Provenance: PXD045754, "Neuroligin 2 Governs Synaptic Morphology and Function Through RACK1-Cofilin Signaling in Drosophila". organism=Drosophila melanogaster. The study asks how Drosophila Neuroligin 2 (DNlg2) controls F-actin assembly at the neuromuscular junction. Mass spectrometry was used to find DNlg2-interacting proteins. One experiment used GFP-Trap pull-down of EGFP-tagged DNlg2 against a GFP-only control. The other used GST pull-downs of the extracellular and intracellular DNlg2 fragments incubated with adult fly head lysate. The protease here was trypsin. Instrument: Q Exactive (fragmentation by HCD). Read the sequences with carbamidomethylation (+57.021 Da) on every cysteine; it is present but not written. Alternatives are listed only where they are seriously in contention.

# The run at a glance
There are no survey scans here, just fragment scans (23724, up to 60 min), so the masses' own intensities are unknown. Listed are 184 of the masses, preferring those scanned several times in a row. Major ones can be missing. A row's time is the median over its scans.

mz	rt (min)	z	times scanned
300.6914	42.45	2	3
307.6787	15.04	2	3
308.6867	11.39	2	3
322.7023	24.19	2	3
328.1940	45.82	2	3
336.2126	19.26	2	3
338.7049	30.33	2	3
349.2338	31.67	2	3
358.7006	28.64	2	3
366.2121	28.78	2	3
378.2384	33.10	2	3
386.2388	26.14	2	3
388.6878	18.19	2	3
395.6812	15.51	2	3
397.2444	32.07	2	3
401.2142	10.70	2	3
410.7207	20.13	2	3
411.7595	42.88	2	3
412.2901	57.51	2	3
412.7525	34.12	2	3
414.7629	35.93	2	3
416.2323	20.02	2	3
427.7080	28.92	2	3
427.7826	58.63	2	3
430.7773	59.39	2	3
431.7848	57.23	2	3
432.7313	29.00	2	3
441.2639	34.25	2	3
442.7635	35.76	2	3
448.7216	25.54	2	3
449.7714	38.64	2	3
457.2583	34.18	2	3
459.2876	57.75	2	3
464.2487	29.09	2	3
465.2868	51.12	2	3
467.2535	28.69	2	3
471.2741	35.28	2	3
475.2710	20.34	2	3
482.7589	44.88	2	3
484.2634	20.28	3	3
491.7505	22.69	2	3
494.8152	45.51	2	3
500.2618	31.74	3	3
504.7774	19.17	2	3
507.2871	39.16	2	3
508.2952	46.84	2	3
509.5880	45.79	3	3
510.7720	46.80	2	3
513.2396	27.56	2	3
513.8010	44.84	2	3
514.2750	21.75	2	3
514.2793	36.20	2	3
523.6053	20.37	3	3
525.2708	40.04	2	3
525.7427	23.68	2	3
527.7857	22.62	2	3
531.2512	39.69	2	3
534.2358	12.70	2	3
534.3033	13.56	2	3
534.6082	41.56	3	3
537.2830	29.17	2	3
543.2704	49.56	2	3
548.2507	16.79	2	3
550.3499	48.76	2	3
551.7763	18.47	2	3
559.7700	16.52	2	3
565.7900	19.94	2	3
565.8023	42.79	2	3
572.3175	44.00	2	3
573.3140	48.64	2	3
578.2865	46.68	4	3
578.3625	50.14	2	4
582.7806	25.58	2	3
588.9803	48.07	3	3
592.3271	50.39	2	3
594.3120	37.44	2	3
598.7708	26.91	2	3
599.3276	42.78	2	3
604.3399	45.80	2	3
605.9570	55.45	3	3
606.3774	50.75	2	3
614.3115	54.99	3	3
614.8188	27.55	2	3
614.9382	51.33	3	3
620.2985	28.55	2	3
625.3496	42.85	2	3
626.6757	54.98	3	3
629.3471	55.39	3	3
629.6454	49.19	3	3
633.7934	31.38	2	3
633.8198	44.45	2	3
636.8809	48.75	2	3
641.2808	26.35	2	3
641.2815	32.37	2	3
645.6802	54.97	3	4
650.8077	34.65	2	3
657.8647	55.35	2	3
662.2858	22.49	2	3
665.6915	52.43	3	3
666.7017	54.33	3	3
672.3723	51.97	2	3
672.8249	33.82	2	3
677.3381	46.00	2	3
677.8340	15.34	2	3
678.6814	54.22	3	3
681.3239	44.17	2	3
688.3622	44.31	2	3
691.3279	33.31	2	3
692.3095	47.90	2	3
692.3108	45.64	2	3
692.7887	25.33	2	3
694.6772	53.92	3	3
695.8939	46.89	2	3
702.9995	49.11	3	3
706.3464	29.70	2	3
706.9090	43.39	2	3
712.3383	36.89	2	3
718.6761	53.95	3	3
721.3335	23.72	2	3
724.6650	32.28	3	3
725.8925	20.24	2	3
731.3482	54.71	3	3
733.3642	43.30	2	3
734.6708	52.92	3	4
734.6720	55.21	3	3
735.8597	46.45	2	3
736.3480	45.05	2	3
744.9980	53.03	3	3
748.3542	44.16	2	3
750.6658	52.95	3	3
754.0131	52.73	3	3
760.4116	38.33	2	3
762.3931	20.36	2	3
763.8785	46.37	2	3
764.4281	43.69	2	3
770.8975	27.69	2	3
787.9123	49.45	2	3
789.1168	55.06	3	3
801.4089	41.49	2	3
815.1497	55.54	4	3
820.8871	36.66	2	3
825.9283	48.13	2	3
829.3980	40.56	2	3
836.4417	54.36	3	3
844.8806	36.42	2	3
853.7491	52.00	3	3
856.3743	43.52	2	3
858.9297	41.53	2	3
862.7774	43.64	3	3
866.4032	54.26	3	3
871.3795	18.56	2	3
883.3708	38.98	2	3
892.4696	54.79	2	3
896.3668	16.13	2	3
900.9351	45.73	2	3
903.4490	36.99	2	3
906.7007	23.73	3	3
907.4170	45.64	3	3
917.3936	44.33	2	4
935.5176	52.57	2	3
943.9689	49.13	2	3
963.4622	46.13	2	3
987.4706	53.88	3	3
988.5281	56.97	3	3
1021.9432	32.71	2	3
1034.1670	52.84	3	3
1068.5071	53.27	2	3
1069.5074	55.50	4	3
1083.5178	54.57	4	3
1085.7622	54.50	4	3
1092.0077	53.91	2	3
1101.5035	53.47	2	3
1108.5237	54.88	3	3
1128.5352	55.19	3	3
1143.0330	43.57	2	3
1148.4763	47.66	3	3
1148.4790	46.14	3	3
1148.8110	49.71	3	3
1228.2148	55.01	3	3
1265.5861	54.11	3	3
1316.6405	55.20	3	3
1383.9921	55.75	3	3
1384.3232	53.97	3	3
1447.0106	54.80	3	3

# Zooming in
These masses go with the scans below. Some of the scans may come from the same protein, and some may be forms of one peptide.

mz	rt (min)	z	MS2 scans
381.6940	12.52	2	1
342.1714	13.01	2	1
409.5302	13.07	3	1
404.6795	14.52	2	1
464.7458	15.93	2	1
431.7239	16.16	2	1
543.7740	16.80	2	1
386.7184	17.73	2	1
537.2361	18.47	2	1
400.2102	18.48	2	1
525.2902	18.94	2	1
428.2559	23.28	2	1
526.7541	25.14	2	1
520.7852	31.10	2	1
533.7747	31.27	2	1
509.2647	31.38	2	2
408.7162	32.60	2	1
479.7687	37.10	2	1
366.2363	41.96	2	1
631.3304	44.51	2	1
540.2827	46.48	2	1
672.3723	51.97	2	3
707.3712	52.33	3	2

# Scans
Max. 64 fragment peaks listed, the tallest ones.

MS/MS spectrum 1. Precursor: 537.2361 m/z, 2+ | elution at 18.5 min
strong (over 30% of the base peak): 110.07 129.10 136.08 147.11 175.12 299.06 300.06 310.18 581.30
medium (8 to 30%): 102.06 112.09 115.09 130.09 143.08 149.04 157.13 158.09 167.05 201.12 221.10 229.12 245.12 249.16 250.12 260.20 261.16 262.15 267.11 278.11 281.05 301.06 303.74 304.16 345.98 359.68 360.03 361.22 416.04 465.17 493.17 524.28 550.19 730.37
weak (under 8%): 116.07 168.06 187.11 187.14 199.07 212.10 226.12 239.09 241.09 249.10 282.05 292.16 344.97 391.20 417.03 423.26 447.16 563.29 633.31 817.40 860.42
Potential peptides:
1. (-17.03)-QDEHGYVSR: 99%
Source protein: Protein lethal(2)essential for life (l(2)efl, P82147)
Explained peaks:
102.06 imm E
110.07 imm H
112.09 imm R-NH3
136.08 imm Y
158.09 y1-NH3
175.12 y1
199.07 a2
245.12 y2-NH3
262.15 y2
359.68 y6++
361.22 y3
465.17 a4
493.17 b4
524.28 y4
550.19 b5
581.30 y5

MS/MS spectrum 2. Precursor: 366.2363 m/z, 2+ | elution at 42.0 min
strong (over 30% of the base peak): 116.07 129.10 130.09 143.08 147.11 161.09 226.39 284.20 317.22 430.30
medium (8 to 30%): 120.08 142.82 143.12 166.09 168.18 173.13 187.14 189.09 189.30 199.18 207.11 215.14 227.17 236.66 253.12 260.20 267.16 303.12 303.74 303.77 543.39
Potential peptides:
1. STILGLK: 95%
Source protein: Synapsin (Syn, Q24546)
Explained peaks:
129.10 y1-H2O
130.09 y1-NH3
147.11 y1
161.09 a2
189.09 b2
260.20 y2
284.20 internal ILG
317.22 y3
430.30 y4
543.39 y5

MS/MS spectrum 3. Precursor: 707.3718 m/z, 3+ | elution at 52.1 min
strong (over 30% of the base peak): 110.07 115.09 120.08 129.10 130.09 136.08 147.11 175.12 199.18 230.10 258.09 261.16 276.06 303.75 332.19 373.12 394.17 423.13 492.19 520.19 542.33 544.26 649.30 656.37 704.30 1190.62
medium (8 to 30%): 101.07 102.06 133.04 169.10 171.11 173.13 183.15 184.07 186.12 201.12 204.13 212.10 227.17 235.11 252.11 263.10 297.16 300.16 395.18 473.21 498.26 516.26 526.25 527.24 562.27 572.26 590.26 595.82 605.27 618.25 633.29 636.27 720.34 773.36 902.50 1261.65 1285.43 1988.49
Potential peptides:
1. LIPCDFIAPAQTHNPIAGGK: 90%
Source protein: Glucose-6-phosphate isomerase (Pgi, P52029)
Explained peaks:
101.07 imm Q
110.07 imm H
120.08 imm F
129.10 y1-H2O
130.09 y1-NH3
133.04 imm C(cam)
147.11 y1
186.12 y2-H2O
199.18 a2
204.13 y2
227.17 b2
261.16 y3
297.16 internal PAQ
332.19 y4
373.12 internal PCD
423.13 internal CDF
520.19 internal PCDF
542.33 y6
595.82 y12++
649.30 internal PAQTHN
656.37 y7
704.30 internal PCDFIA
1190.62 y12
1261.65 y13

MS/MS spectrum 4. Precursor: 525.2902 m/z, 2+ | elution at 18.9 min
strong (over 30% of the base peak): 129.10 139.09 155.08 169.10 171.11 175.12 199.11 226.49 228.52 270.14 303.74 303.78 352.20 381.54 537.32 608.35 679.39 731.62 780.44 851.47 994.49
Potential peptides:
1. TPATAAPAPPR: 99%
Source protein: Synapsin (Syn, Q24546)
Explained peaks:
169.10 internal PA
171.11 a2
175.12 y1
199.11 b2
270.14 b3
352.20 y3-NH3
537.32 y5
608.35 y6
679.39 y7
780.44 y8
851.47 y9

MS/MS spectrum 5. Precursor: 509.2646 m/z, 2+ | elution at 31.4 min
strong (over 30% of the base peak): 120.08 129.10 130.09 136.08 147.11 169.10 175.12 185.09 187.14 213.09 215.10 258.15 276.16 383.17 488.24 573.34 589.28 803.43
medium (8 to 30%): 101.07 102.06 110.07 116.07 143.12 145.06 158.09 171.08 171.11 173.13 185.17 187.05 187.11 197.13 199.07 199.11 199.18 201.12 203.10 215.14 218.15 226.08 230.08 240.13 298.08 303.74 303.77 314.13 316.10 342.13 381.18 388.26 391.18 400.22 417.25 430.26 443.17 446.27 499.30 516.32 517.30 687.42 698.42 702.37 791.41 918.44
Potential peptides:
1. VDTEGVLER: 99%
Source protein: E3 SUMO-protein ligase RanBP2 (Nup358, A0A0B4K7J2)
Explained peaks:
102.06 imm E
158.09 y1-NH3
175.12 y1
187.11 a2
215.10 b2
400.22 y3-NH3
417.25 y3
516.32 y4
573.34 y5
702.37 y6
803.43 y7
918.44 y8

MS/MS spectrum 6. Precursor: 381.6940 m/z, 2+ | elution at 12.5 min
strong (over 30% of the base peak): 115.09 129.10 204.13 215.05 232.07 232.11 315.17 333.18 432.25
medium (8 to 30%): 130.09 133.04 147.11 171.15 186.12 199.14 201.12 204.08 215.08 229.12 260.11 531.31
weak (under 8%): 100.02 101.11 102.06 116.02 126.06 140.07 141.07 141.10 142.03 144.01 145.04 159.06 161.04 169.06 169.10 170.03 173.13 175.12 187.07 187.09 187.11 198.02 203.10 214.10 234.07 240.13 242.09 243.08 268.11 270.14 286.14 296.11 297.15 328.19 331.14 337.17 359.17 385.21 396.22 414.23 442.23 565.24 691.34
Potential peptides:
1. ACVVEGK: 99%
Source protein: GH15296p (Scp1, Q8MSI2)
Explained peaks:
101.11 imm K
102.06 imm E
129.10 y1-H2O
130.09 y1-NH3
133.04 imm C(cam)
147.11 y1
169.06 internal EG-H2O
171.15 internal VV-CO
186.12 y2-H2O
187.07 internal EG
187.11 y2-NH3
199.14 internal VV
201.12 internal VE-CO
204.08 a2
204.13 y2
229.12 internal VE
232.07 b2
232.11 internal CV-CO
260.11 internal CV
286.14 internal VEG
315.17 y3-H2O
328.19 internal VVE
331.14 b3
333.18 y3
337.17 y6-H2O++
359.17 internal CVV
385.21 internal VVEG
414.23 y4-H2O
432.25 y4
531.31 y5
691.34 y6

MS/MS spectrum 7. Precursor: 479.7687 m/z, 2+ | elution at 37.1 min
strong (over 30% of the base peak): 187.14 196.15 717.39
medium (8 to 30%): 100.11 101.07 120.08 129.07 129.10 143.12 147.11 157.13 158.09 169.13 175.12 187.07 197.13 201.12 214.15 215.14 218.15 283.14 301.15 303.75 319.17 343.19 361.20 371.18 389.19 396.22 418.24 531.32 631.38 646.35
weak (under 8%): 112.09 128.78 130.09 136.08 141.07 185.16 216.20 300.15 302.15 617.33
Potential peptides:
1. QIADLVSGR: 99%
Source protein: Synapsin (Syn, Q24546)
Explained peaks:
101.07 a1
112.09 imm R-NH3
158.09 y1-NH3
175.12 y1
214.15 a2
300.15 internal IAD
302.15 y3-NH3
319.17 y3
418.24 y4
531.32 y5
646.35 y6
717.39 y7

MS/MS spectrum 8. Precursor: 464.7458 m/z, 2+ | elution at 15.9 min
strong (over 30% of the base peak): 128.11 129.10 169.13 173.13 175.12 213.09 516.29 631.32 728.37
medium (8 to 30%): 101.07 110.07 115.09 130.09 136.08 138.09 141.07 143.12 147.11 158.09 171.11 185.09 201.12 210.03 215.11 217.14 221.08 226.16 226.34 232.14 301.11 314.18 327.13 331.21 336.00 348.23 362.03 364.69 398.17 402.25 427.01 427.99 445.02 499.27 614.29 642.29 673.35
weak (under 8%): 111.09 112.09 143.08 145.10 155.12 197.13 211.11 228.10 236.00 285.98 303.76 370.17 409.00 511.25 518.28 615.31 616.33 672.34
Potential peptides:
1. VTPDNAVGR: 99%
Source protein: Eukaryotic translation initiation factor 3 subunit F-1 (eIF3f1, Q9VN50)
Explained peaks:
112.09 imm R-NH3
143.12 internal AV-CO
158.09 y1-NH3
171.11 internal AV
173.13 a2
175.12 y1
185.09 internal PD-CO
201.12 b2
213.09 internal PD
215.11 y2-NH3
232.14 y2
301.11 internal DNA
314.18 y3-NH3
327.13 internal PDN
331.21 y3
364.69 y7++
398.17 internal PDNA
402.25 y4
499.27 y5-NH3
516.29 y5
614.29 y6-NH3
631.32 y6
728.37 y7

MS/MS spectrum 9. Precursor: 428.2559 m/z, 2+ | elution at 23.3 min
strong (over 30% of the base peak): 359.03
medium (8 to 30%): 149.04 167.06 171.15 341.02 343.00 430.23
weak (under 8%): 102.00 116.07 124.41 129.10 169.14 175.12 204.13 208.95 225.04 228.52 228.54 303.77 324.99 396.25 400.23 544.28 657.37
Potential peptides:
1. VVLGSPQR: 90%
Source protein: FI02079p (CG6067-RA, D3DMH6)
Explained peaks:
171.15 a2
175.12 y1
400.23 y3
544.28 y5
657.37 y6

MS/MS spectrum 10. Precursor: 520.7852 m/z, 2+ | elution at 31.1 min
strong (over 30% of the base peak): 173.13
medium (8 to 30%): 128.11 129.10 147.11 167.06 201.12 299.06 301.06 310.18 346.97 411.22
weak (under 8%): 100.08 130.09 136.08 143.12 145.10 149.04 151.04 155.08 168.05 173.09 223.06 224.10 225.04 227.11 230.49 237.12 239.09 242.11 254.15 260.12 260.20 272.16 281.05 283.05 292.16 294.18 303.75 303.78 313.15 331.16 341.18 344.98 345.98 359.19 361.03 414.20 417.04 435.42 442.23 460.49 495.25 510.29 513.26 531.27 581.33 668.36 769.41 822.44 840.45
Potential peptides:
1. SIATSAVTYK: 99%
Source protein: Uncharacterized protein, isoform F (CG10977, M9PBR6)
Explained peaks:
129.10 y1-H2O
130.09 y1-NH3
136.08 imm Y
145.10 internal AT-CO
147.11 y1
155.08 internal AT-H2O
173.09 internal AT
173.13 a2
201.12 b2
242.11 internal ATS-H2O
254.15 b3-H2O
260.12 internal ATS
272.16 b3
292.16 y2-H2O
310.18 y2
331.16 internal ATSA
359.19 internal TSAV
411.22 y3
442.23 b5-H2O
510.29 y4
513.26 b6-H2O
531.27 b6
581.33 y5
668.36 y6
769.41 y7
822.44 y8-H2O
840.45 y8

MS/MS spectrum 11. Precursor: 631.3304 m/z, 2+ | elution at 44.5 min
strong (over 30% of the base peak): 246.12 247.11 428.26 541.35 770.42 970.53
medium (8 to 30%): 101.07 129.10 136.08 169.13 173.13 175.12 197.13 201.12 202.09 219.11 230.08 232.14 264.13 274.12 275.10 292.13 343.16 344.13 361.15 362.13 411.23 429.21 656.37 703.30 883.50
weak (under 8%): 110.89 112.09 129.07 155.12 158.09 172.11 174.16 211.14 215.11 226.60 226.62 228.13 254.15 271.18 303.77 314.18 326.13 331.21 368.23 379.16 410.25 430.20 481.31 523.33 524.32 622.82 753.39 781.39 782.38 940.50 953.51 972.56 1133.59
Potential peptides:
1. QYSINDLPVGR: 99%
Source protein: Thioredoxin-dependent peroxide reductase, mitochondrial (Prx3, Q9VEJ0)
Explained peaks:
101.07 a1
112.09 imm R-NH3
136.08 imm Y
158.09 y1-NH3
169.13 internal PV-CO
173.13 internal SI-CO
175.12 y1
197.13 internal PV
201.12 internal SI
211.14 internal LP
215.11 y2-NH3
228.13 internal IN
230.08 internal ND
232.14 y2
254.15 internal PVG
264.13 a2
271.18 y5++
274.12 b2-H2O
275.10 b2-NH3
292.13 b2
314.18 y3-NH3
331.21 y3
343.16 internal IND
361.15 b3-H2O
362.13 b3-NH3
379.16 b3
410.25 y4-H2O
411.23 y4-NH3
428.26 y4
524.32 y5-NH3
541.35 y5
622.82 parent-NH3++
656.37 y6
703.30 b6-H2O
753.39 y7-NH3
770.42 y7
883.50 y8
953.51 y9-NH3
970.53 y9
1133.59 y10

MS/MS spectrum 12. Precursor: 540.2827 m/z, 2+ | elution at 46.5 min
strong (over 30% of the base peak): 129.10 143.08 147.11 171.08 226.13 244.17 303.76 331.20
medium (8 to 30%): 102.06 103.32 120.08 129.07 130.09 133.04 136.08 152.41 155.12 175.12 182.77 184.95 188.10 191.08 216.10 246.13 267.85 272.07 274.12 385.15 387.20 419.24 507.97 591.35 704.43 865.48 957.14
Potential peptides:
1. NTCLLFSPK: 99%
Source protein: Protein henna (Hn, P17276)
Explained peaks:
120.08 imm F
129.10 y1-H2O
130.09 y1-NH3
133.04 imm C(cam)
147.11 y1
188.10 a2
216.10 b2
244.17 y2
331.20 y3
387.20 internal CLL
591.35 y5
704.43 y6

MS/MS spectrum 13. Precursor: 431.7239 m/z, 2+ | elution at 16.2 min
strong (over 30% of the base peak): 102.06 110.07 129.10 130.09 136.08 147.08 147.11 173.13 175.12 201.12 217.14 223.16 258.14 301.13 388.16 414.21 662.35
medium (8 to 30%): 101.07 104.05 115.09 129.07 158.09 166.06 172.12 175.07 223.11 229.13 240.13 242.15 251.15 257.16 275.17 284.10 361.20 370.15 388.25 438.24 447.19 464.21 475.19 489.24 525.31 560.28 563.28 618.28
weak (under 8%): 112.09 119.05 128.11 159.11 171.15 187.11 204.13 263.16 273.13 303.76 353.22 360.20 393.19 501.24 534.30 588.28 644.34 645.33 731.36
Potential peptides:
1. SSYHIQK: 95%
Source protein: Large ribosomal subunit protein eL37A (RpL37-1, Q9VXX8) (or a close relative)
Explained peaks:
101.07 imm Q
110.07 imm H
129.10 y1-H2O
130.09 y1-NH3
136.08 imm Y
147.08 a2
147.11 y1
175.07 b2
257.16 y2-H2O
258.14 y2-NH3
263.16 y4++
275.17 y2
370.15 internal SYH-H2O
388.16 internal SYH
388.25 y3
414.21 internal YHI
447.19 a4
475.19 b4
501.24 internal SYHI
525.31 y4
560.28 a5
588.28 b5

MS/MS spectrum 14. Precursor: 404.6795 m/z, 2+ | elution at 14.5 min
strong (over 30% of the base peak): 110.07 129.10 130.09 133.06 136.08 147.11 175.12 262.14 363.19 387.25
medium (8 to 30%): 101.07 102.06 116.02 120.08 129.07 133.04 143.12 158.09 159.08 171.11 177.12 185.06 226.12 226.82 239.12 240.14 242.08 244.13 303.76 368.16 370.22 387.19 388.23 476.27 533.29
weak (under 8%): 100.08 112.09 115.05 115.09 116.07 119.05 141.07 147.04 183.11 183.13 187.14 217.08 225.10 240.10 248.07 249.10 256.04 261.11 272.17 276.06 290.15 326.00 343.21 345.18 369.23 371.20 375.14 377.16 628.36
Potential peptides:
1. DCGLTDK: 98%
Source protein: Lon protease homolog, mitochondrial (Lon, Q7KUT2)
Explained peaks:
129.10 y1-H2O
130.09 y1-NH3
133.04 imm C(cam)
147.11 y1
244.13 y2-H2O
248.07 a2
262.14 y2
276.06 b2
345.18 y3-H2O
363.19 y3
476.27 y4
533.29 y5

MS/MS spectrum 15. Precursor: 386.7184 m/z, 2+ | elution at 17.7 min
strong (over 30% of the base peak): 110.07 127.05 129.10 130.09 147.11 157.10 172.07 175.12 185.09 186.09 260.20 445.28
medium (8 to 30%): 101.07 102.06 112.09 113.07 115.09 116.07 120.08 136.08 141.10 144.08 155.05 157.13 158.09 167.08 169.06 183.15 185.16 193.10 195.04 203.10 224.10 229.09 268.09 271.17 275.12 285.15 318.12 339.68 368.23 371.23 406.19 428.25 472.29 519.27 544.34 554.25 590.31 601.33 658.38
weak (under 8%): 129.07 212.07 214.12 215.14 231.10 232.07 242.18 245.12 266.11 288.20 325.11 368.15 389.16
Potential peptides:
1. NGGVGQLK: 99%
Source protein: Thioredoxin-dependent peroxide reductase, mitochondrial (Prx3, Q9VEJ0)
Explained peaks:
101.07 imm Q
129.10 y1-H2O
130.09 y1-NH3
144.08 a2
147.11 y1
155.05 b2-NH3
172.07 b2
212.07 b3-NH3
214.12 internal GGV
229.09 b3
242.18 y2-H2O
260.20 y2
285.15 internal VGQ
368.15 b5-NH3
371.23 y3-NH3
428.25 y4-NH3
445.28 y4
544.34 y5
658.38 y7

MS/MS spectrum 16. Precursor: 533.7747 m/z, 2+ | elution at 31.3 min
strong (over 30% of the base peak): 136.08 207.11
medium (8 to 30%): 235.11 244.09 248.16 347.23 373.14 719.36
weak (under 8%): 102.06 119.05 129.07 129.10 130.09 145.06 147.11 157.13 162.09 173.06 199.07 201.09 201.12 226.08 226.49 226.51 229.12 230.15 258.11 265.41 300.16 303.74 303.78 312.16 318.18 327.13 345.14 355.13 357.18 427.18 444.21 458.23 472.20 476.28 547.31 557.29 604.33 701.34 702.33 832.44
Potential peptides:
1. VESFQDLTK: 80%
Source protein: KEKKON4 (kek4, Q9VK22), if the peptide is right
Explained peaks:
102.06 imm E
129.10 y1-H2O
130.09 y1-NH3
147.11 y1
201.12 a2
229.12 b2
230.15 y2-H2O
248.16 y2
476.28 y4
604.33 y5

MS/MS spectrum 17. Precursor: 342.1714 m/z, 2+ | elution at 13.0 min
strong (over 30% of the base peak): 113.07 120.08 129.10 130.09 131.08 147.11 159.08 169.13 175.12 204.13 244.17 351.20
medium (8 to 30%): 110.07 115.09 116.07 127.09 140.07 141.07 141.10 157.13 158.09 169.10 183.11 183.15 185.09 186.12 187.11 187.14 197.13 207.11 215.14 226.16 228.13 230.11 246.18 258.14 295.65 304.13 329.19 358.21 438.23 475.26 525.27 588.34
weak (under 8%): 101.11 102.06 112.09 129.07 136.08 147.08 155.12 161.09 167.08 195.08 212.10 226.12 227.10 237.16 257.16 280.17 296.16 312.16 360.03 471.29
Potential peptides:
1. GTSSFGK: 98%
Source protein: Large ribosomal subunit protein eL37A (RpL37-1, Q9VXX8)
Explained peaks:
101.11 imm K
120.08 imm F
129.10 y1-H2O
130.09 y1-NH3
131.08 a2
141.07 b2-H2O
147.11 y1
159.08 b2
186.12 y2-H2O
187.11 y2-NH3
204.13 y2
351.20 y3
438.23 y4
525.27 y5

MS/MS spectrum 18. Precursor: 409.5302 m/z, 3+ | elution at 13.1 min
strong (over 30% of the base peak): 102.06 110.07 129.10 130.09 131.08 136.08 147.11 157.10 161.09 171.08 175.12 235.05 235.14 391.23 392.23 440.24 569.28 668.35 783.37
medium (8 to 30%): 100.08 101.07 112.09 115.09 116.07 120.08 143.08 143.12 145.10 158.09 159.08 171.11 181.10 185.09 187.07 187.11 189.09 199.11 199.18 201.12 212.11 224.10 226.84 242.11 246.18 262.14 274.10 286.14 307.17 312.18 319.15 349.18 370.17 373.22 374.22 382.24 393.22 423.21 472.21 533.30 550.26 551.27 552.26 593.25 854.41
Potential peptides:
1. SPTSADVEQHR: 99%
Source protein: Uncharacterized protein, isoform F (CG10977, M9PBR6)
Explained peaks:
101.07 imm Q
102.06 imm E
110.07 imm H
112.09 imm R-NH3
157.10 a2
158.09 y1-NH3
175.12 y1
185.09 b2
212.11 y3-NH3++
274.10 internal SAD
286.14 b3
312.18 y2
423.21 y3-NH3
440.24 y3
472.21 internal DVEQ
551.27 y4-H2O
552.26 y4-NH3
569.28 y4
668.35 y5
783.37 y6
854.41 y7

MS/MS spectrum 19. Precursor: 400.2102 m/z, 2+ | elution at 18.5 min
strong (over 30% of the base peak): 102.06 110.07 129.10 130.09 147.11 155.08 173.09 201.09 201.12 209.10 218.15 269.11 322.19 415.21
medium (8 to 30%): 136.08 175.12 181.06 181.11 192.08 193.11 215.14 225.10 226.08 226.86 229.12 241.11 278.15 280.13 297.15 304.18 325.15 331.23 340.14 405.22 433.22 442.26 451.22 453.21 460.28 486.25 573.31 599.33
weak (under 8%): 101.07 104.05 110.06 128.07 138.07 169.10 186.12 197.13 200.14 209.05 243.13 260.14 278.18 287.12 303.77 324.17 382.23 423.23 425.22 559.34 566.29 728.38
Potential peptides:
1. AELAHMK: 99%
Source protein: Glucose-6-phosphate isomerase (Pgi, P52029)
Explained peaks:
102.06 imm E
104.05 imm M
110.07 imm H
129.10 y1-H2O
130.09 y1-NH3
147.11 y1
173.09 a2
201.09 b2
260.14 y2-H2O
278.15 y2
322.19 internal LAH
340.14 internal AHM
415.21 y3
486.25 y4
599.33 y5
728.38 y6

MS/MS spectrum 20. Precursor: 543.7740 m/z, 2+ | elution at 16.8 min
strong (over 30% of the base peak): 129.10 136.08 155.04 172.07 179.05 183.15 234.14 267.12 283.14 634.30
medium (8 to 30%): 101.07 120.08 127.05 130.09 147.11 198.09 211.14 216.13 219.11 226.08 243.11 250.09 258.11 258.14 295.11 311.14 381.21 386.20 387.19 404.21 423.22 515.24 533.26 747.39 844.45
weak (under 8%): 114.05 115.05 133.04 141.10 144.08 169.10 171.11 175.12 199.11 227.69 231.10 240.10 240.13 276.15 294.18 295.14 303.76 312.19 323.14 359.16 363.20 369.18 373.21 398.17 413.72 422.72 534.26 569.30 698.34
Potential peptides:
1. GNAPLTEQEK: 99%
Source protein: (S)-3-amino-2-methylpropionate transaminase (Gabat, Q8MYV0)
Explained peaks:
101.07 imm Q
129.10 y1-H2O
130.09 y1-NH3
144.08 a2
147.11 y1
155.04 b2-NH3
172.07 b2
226.08 b3-NH3
243.11 b3
258.14 y2-H2O
276.15 y2
294.18 internal PLT-H2O
312.19 internal PLT
323.14 b4-NH3
359.16 internal TEQ
386.20 y3-H2O
387.19 y3-NH3
404.21 y3
413.72 y7-H2O++
422.72 y7++
515.24 y4-H2O
533.26 y4
634.30 y5
698.34 internal PLTEQE
747.39 y6
844.45 y7

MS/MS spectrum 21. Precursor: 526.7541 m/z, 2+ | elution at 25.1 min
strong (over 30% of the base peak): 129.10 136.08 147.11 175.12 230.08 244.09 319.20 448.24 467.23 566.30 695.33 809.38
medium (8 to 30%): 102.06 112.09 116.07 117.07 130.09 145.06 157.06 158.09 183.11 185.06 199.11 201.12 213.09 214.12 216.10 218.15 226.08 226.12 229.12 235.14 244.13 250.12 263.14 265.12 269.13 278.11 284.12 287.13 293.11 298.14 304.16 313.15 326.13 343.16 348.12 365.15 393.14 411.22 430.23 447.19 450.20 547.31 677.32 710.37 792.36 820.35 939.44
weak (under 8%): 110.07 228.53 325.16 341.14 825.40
Potential peptides:
1. SGVNEVYER: 99%
Source protein: Cytoplasmic dynein 1 intermediate chain (sw, Q24246)
Explained peaks:
102.06 imm E
112.09 imm R-NH3
117.07 a2
136.08 imm Y
145.06 b2
158.09 y1-NH3
175.12 y1
201.12 internal EV-CO
214.12 internal VN
216.10 internal NE-CO
226.08 internal NE-H2O
226.12 b3-H2O
229.12 internal EV
235.14 internal VY-CO
244.09 internal NE
244.13 b3
263.14 internal VY
265.12 internal YE-CO
287.13 y2-NH3
293.11 internal YE
304.16 y2
341.14 b4-NH3
343.16 internal VNE
450.20 y3-NH3
467.23 y3
566.30 y4
677.32 y5-H2O
695.33 y5
792.36 y6-NH3
809.38 y6
Looks chimeric with: LNNYVETAK/2 at m/z 526.28, with y1 147.11, y2 218.15, y3 319.20, y4 448.24, y5 547.31, y6 710.37

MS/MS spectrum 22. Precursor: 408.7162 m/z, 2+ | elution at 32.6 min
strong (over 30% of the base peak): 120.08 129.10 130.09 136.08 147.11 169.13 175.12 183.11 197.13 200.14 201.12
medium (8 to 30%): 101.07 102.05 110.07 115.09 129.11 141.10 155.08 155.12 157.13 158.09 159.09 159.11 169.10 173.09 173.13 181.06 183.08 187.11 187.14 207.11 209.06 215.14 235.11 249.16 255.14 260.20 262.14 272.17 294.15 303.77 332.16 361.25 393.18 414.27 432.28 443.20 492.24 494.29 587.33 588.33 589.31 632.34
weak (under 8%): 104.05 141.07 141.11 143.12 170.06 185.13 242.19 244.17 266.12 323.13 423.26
Potential peptides:
1. (-17.03)-QNPAYLK: 95%
Source protein: Prohibitin (Phb2, A8DYI6)
Explained peaks:
101.07 imm Q
129.10 y1-H2O
130.09 y1-NH3
136.08 imm Y
147.11 y1
209.06 b2-NH3
242.19 y2-H2O
260.20 y2
323.13 b3
332.16 internal PAY
423.26 y3
494.29 y4

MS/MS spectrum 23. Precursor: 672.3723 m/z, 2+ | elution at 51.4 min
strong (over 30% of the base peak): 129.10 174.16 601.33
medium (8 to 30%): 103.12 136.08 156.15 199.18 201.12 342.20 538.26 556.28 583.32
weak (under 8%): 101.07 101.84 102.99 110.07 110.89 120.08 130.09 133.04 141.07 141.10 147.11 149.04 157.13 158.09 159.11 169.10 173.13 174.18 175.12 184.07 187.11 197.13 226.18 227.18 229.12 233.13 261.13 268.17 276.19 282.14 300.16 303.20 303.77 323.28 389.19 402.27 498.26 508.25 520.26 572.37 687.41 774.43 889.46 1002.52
Potential peptides:
1. LLDIDSDGIVGVK: 90%
Source protein: GH15296p (Scp1, Q8MSI2)
Explained peaks:
129.10 y1-H2O
130.09 y1-NH3
147.11 y1
199.18 a2
227.18 b2
303.20 y3
342.20 b3
402.27 y4
572.37 y6
687.41 y7
774.43 y8
889.46 y9

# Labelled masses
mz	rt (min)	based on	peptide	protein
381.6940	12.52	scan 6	ACVVEGK	Scp1
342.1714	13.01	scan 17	GTSSFGK	RpL37-1
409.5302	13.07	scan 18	SPTSADVEQHR	Uncharacterized protein, isoform F (M9PBR6)
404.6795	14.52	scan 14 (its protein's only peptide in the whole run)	DCGLTDK	Lon (rests on one peptide)
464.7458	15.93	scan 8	VTPDNAVGR	eIF3f1
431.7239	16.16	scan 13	SSYHIQK	RpL37-1 (or a close relative)
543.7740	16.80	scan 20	GNAPLTEQEK	Gabat
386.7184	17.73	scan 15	NGGVGQLK	Prx3
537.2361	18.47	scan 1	(-17.03)-QDEHGYVSR	l(2)efl
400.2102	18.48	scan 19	AELAHMK	Pgi
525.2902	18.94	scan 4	TPATAAPAPPR	Syn
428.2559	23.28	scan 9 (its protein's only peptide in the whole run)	VVLGSPQR	FI02079p (D3DMH6) (rests on one peptide)
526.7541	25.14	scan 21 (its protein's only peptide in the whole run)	SGVNEVYER	sw (rests on one peptide)
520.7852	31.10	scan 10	SIATSAVTYK	Uncharacterized protein, isoform F (M9PBR6)
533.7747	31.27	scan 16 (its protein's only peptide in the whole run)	VESFQDLTK (uncertain)	kek4, if the peptide is right (rests on one peptide)
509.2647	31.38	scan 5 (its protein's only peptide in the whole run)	VDTEGVLER	Nup358 (rests on one peptide)
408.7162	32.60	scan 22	(-17.03)-QNPAYLK	Phb2
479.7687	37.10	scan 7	QIADLVSGR	Syn
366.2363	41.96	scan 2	STILGLK	Syn
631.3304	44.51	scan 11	QYSINDLPVGR	Prx3
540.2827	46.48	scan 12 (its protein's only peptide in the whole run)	NTCLLFSPK	Hn (rests on one peptide)
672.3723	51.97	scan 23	LLDIDSDGIVGVK	Scp1
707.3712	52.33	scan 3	LIPCDFIAPAQTHNPIAGGK	Pgi

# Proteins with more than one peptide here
- Scans 2, 4 and 7: 3 peptides of Synapsin (Syn, Q24546). These scans cover residues 70-80, 218-224 and 427-435 of its 1025 residues.
- Scans 3 and 19: 2 peptides of Glucose-6-phosphate isomerase (Pgi, P52029). These scans cover residues 129-135 and 405-424 of its 558 residues.
- Scans 6 and 23: 2 peptides of GH15296p (Scp1, Q8MSI2). These scans cover residues 37-43 and 112-124 of its 189 residues.
- Scans 10 and 18: 2 peptides of Uncharacterized protein, isoform F (CG10977, M9PBR6). These scans cover residues 317-326 and 395-405 of its 654 residues.
- Scans 11 and 15: 2 peptides of Thioredoxin-dependent peroxide reductase, mitochondrial (Prx3, Q9VEJ0). These scans cover residues 127-134 and 174-184 of its 234 residues.
- Scans 13 and 17: 2 peptides of Large ribosomal subunit protein eL37A (RpL37-1, Q9VXX8). These scans cover residues 4-10 and 25-31 of its 93 residues. 1 of the peptides could also come from a close relative.